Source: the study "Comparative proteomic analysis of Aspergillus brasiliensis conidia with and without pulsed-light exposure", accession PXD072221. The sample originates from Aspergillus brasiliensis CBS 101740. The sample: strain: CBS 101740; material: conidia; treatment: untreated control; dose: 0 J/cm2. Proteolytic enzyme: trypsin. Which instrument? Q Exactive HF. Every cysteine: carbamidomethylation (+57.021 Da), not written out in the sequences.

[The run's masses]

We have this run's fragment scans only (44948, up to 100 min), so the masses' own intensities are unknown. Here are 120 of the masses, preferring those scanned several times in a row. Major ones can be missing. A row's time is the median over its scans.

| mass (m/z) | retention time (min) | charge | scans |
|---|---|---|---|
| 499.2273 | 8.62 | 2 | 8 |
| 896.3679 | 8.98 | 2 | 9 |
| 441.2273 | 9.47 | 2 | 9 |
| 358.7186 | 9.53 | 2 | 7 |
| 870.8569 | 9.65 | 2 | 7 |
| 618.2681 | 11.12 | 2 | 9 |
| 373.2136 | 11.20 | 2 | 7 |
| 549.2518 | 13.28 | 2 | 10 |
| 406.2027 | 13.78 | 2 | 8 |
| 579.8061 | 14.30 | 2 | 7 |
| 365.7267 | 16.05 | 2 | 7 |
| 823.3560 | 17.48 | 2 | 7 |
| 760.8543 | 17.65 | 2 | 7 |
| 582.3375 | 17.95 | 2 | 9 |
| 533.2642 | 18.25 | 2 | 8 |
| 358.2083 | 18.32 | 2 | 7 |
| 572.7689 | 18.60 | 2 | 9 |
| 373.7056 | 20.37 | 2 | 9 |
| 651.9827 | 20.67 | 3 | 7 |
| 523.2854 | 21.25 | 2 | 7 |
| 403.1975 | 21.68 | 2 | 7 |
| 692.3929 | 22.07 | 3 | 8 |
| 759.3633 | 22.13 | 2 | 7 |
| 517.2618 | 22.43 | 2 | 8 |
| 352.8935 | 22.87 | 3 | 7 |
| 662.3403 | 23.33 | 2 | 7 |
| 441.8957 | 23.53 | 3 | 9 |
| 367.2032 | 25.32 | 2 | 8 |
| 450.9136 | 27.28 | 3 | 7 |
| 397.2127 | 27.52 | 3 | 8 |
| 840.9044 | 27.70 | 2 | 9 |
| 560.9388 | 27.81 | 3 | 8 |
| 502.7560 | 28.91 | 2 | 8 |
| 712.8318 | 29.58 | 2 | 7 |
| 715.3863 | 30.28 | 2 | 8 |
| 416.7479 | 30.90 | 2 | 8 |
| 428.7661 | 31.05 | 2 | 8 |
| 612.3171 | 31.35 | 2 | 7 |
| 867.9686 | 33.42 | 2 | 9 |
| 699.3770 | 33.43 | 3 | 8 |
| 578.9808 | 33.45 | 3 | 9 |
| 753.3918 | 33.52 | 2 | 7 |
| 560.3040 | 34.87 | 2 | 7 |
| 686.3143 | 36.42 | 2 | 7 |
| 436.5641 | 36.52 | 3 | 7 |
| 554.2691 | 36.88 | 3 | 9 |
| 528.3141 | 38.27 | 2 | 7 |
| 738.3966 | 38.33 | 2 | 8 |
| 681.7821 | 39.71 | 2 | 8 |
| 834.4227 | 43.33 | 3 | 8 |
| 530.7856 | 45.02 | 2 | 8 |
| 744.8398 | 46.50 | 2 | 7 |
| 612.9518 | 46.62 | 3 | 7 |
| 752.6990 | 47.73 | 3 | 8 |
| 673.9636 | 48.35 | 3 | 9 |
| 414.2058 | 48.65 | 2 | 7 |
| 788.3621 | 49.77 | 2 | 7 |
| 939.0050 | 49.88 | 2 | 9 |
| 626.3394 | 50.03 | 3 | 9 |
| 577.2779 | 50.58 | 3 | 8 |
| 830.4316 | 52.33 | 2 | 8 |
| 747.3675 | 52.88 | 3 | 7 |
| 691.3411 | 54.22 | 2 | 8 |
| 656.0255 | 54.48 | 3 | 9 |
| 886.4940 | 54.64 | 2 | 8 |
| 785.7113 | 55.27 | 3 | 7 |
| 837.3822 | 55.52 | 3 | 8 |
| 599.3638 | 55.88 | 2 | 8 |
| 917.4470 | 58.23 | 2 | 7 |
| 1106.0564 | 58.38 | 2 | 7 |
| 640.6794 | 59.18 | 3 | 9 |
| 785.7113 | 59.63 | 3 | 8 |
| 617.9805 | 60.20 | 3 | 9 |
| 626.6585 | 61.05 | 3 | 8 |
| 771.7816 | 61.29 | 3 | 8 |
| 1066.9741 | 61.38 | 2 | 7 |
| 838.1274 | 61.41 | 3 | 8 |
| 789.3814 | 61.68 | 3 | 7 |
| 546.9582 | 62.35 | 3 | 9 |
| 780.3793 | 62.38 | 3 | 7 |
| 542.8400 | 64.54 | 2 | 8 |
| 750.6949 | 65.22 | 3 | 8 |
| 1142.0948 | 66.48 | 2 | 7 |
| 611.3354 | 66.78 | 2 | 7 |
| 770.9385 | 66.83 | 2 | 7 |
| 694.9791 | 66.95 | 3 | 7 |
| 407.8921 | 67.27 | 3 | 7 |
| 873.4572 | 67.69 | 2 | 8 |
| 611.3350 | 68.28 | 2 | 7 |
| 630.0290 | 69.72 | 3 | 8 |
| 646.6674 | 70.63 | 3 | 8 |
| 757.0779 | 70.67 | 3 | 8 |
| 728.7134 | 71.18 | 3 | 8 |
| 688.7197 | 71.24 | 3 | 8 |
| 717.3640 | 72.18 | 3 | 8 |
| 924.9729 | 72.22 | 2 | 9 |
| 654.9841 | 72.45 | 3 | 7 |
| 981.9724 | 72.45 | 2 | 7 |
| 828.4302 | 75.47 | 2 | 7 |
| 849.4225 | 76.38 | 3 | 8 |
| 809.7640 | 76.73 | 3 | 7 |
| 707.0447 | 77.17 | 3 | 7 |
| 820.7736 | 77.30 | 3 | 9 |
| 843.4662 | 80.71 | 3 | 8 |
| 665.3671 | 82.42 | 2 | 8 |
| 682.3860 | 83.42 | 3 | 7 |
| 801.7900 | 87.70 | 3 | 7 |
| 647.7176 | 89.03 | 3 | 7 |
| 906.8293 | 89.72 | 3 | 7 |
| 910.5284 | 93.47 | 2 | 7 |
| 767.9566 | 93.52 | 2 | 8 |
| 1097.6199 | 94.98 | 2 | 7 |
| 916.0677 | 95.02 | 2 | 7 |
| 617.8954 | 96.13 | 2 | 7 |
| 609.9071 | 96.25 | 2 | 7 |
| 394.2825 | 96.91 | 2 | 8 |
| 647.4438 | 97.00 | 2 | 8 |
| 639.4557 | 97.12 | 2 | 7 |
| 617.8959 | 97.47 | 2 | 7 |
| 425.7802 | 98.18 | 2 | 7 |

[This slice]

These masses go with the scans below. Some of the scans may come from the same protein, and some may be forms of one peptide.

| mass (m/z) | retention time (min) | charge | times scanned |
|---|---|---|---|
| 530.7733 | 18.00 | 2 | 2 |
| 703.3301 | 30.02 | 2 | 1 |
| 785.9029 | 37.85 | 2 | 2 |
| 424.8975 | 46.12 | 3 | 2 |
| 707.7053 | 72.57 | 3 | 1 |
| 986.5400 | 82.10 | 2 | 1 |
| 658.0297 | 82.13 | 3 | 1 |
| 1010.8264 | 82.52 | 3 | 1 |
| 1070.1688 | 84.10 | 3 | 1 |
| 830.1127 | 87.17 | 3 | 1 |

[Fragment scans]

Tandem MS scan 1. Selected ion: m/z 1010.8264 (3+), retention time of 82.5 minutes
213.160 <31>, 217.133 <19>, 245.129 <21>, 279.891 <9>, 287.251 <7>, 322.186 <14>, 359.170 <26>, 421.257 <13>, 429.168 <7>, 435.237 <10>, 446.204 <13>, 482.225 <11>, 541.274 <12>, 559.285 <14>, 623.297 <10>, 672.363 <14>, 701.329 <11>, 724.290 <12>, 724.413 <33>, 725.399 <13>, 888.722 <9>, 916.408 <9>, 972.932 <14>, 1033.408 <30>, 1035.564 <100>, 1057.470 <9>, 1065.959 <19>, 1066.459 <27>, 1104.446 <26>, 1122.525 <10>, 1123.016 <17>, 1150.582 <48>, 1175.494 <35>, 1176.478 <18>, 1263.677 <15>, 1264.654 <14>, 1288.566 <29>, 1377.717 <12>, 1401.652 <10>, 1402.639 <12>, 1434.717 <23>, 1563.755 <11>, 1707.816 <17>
Assigned peaks: 359.17 -> int. PFN; 435.24 -> y(3); 446.20 -> int. PFNS; 559.29 -> int. PFNSL; 672.36 -> b(6); 701.33 -> y(12)(2+); 724.29 -> y(5); 972.93 -> y(17)(2+); 1033.41 -> y(8); 1057.47 -> y(18)-NH3(2+); 1065.96 -> y(18)(2+); 1066.46 -> y(18)(2+) 13C; 1104.45 -> y(9); 1122.53 -> y(19)(2+); 1175.49 -> y(10); 1288.57 -> y(11); 1401.65 -> y(12)
Likeliest peptide: LLPFNSLIWNGENEIIAAGHDCEPYR with an M+2 precursor
Confidence: 60%
Not ruled out: LLPFNSLIWN(deam)GENEIIAAGHDCEPYR with an M+1 precursor (15%); LLPFNSLIWNGEN(deam)EIIAAGHDCEPYR with an M+1 precursor (15%)
Either deamidation, or the instrument picked a heavier isotope.

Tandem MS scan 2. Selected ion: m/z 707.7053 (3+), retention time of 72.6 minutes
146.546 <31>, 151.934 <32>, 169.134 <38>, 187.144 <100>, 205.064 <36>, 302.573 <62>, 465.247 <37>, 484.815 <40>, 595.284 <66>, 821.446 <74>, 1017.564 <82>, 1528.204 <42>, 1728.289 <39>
Assigned peaks: 187.14 -> a(2); 595.28 -> y(5); 821.45 -> y(7); 1017.56 -> y(9)
Likeliest peptide: TITGWQTQSTPVLLAYGER
Confidence: 60%
Not ruled out: anything else (40%)

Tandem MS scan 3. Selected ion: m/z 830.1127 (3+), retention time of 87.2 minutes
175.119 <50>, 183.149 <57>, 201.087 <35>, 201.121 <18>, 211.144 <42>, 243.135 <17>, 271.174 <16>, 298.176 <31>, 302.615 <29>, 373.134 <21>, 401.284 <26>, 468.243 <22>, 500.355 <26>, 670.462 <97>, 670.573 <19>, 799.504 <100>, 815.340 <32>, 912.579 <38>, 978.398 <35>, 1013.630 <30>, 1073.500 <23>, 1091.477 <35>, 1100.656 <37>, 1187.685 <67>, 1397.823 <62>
Assigned peaks: 175.12 -> y(1); 183.15 -> int. IP-CO; 201.09 -> b(2); 201.12 -> int. LS; 211.14 -> int. IP; 271.17 -> y(2)-NH3; 298.18 -> int. PLS; 373.13 -> int. DEQ; 401.28 -> y(3); 500.36 -> y(4); 670.46 -> y(6); 799.50 -> y(7); 815.34 -> b(7); 912.58 -> y(8); 978.40 -> b(8); 1013.63 -> y(9); 1073.50 -> b(9)-H2O; 1091.48 -> b(9); 1100.66 -> y(10); 1187.69 -> y(11); 1397.82 -> y(13)
Likeliest peptide: AELEDEQYIPLSSTLEGLVILR
Confidence: 99%

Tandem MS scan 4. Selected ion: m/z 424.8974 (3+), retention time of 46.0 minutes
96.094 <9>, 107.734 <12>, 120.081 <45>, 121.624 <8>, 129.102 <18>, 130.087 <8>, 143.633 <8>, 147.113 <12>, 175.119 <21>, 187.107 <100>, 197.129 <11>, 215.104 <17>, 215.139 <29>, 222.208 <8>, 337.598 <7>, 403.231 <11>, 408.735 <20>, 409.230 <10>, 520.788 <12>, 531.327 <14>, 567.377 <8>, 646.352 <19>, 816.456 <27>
Assigned peaks: 175.12 -> y(1); 187.11 -> a(2); 215.10 -> b(2); 403.23 -> y(3); 408.74 -> y(7)(2+); 520.79 -> y(9)-H2O(2+); 531.33 -> y(4); 646.35 -> y(5); 816.46 -> y(7)
Likeliest peptide: DVEIGLDKIDR
Confidence: 99%

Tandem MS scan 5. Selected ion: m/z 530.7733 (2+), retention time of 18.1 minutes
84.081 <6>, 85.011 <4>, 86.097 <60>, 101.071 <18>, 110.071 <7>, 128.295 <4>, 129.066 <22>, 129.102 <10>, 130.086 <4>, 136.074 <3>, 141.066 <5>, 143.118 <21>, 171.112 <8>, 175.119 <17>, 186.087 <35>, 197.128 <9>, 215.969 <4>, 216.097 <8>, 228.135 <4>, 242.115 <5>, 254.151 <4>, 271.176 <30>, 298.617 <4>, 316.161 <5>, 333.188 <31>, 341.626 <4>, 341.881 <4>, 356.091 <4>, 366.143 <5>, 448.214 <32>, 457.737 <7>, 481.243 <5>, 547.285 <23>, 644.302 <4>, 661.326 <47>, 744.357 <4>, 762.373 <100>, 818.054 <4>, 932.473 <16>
Assigned peaks: 86.10 -> immonium L/I; 101.07 -> a(2); 129.07 -> b(2); 143.12 -> int. GL-CO; 171.11 -> int. GL; 175.12 -> y(1); 186.09 -> b(3); 216.10 -> int. TN; 316.16 -> y(3)-NH3; 333.19 -> y(3); 448.21 -> y(4); 457.74 -> y(9)-H2O(2+); 547.29 -> y(5); 644.30 -> y(6)-NH3; 661.33 -> y(6); 744.36 -> y(7)-H2O; 762.37 -> y(7); 932.47 -> y(9)
Likeliest peptide: GAGLTNVDSAR
Confidence: 99%

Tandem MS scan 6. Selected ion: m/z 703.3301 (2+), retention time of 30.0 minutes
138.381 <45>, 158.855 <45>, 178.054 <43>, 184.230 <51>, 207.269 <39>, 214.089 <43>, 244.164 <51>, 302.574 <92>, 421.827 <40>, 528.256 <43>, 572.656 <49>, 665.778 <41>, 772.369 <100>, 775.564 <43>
Assigned peaks: none made
Likeliest peptide: unidentified

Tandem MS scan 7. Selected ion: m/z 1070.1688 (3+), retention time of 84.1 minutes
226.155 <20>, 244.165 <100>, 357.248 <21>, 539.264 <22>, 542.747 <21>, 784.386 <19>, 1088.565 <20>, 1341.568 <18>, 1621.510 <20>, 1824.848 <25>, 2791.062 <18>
Assigned peaks: 226.16 -> y(2)-H2O; 244.17 -> y(2); 357.25 -> y(3); 539.26 -> b(4)-NH3; 784.39 -> b(6); 1088.57 -> y(10)
Likeliest peptide: QQIWLDLPEEEEDQSFMDSLNNTSIPK with an M+2 precursor
Confidence: 60%
Not ruled out: anything else (40%)

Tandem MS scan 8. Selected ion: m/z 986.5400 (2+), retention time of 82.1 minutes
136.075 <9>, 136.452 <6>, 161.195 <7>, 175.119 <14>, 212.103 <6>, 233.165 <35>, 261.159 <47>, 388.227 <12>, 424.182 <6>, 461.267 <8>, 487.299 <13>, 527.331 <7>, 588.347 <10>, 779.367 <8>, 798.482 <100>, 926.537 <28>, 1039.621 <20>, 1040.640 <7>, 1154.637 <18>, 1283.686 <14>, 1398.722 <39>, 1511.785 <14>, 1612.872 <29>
Assigned peaks: 175.12 -> y(1); 233.17 -> a(2); 261.16 -> b(2); 388.23 -> y(3); 461.27 -> b(4); 487.30 -> y(4); 588.35 -> y(5); 798.48 -> y(7); 926.54 -> y(8); 1039.62 -> y(9); 1154.64 -> y(10); 1283.69 -> y(11); 1398.72 -> y(12); 1511.79 -> y(13); 1612.87 -> y(14)
Likeliest peptide: FLVTLDEDLQPLTVNVR
Confidence: 99%

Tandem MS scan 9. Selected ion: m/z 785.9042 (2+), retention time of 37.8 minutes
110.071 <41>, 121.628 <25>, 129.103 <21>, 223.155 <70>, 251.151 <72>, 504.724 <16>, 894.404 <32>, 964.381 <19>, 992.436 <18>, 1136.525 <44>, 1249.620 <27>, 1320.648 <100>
Assigned peaks: 110.07 -> immonium H; 223.16 -> a(2); 251.15 -> b(2); 894.40 -> y(7); 1136.53 -> y(9); 1249.62 -> y(10); 1320.65 -> y(11)
Likeliest peptide: HLALEIGQEYQNR
Confidence: 90%

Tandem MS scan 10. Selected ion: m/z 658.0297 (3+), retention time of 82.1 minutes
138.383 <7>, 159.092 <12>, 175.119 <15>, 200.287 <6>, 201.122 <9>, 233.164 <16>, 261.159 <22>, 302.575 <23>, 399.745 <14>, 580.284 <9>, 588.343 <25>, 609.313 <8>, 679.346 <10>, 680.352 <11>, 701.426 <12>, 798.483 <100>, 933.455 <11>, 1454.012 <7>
Same neutral mass as scan 8, in a different charge state and at about the same time. Recurring here: that scan's b(2), y(1), y(5) and y(7).
Assigned peaks: 175.12 -> y(1); 201.12 -> int. VT; 233.16 -> a(2); 261.16 -> b(2); 399.75 -> y(7)(2+); 588.34 -> y(5); 701.43 -> y(6); 798.48 -> y(7); 933.46 -> b(8)
Likeliest peptide: FLVTLDEDLQPLTVNVR
Confidence: 90%

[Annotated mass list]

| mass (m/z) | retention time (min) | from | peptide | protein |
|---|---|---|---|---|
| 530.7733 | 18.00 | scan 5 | GAGLTNVDSAR | 26S proteasome regulatory subunit RPN1 (A0A1L9UFP5) |
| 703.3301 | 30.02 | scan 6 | unknown | - |
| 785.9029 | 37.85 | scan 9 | HLALEIGQEYQNR | 26S proteasome regulatory subunit RPN1 (A0A1L9UFP5) |
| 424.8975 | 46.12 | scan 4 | DVEIGLDKIDR | 26S proteasome regulatory subunit RPN1 (A0A1L9UFP5) |
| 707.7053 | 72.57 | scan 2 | TITGWQTQSTPVLLAYGER (uncertain) | 26S proteasome regulatory subunit RPN1 (A0A1L9UFP5), if the peptide is right |
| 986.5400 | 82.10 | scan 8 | FLVTLDEDLQPLTVNVR | 26S proteasome regulatory subunit RPN1 (A0A1L9UFP5) |
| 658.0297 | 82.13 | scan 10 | FLVTLDEDLQPLTVNVR | 26S proteasome regulatory subunit RPN1 (A0A1L9UFP5) |
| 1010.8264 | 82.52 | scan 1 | LLPFNSLIWNGENEIIAAGHDCEPYR with an M+2 precursor (uncertain) | Actin-related protein 2/3 complex subunit (A0A1L9UGM6) |
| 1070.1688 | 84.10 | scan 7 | QQIWLDLPEEEEDQSFMDSLNNTSIPK with an M+2 precursor (uncertain) | 26S proteasome regulatory subunit RPN1 (A0A1L9UFP5), if the peptide is right |
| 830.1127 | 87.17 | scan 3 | AELEDEQYIPLSSTLEGLVILR | 26S proteasome regulatory subunit RPN1 (A0A1L9UFP5) |

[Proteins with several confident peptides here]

- Scans 3, 4, 5, 8, 9 and 10: 5 peptides of 26S proteasome regulatory subunit RPN1 (ASPBRDRAFT_128498, A0A1L9UFP5). These scans cover residues 178-190, 373-383, 437-447, 831-847 and 882-903 of its 914 residues. Scans 2 and 7 may belong here too.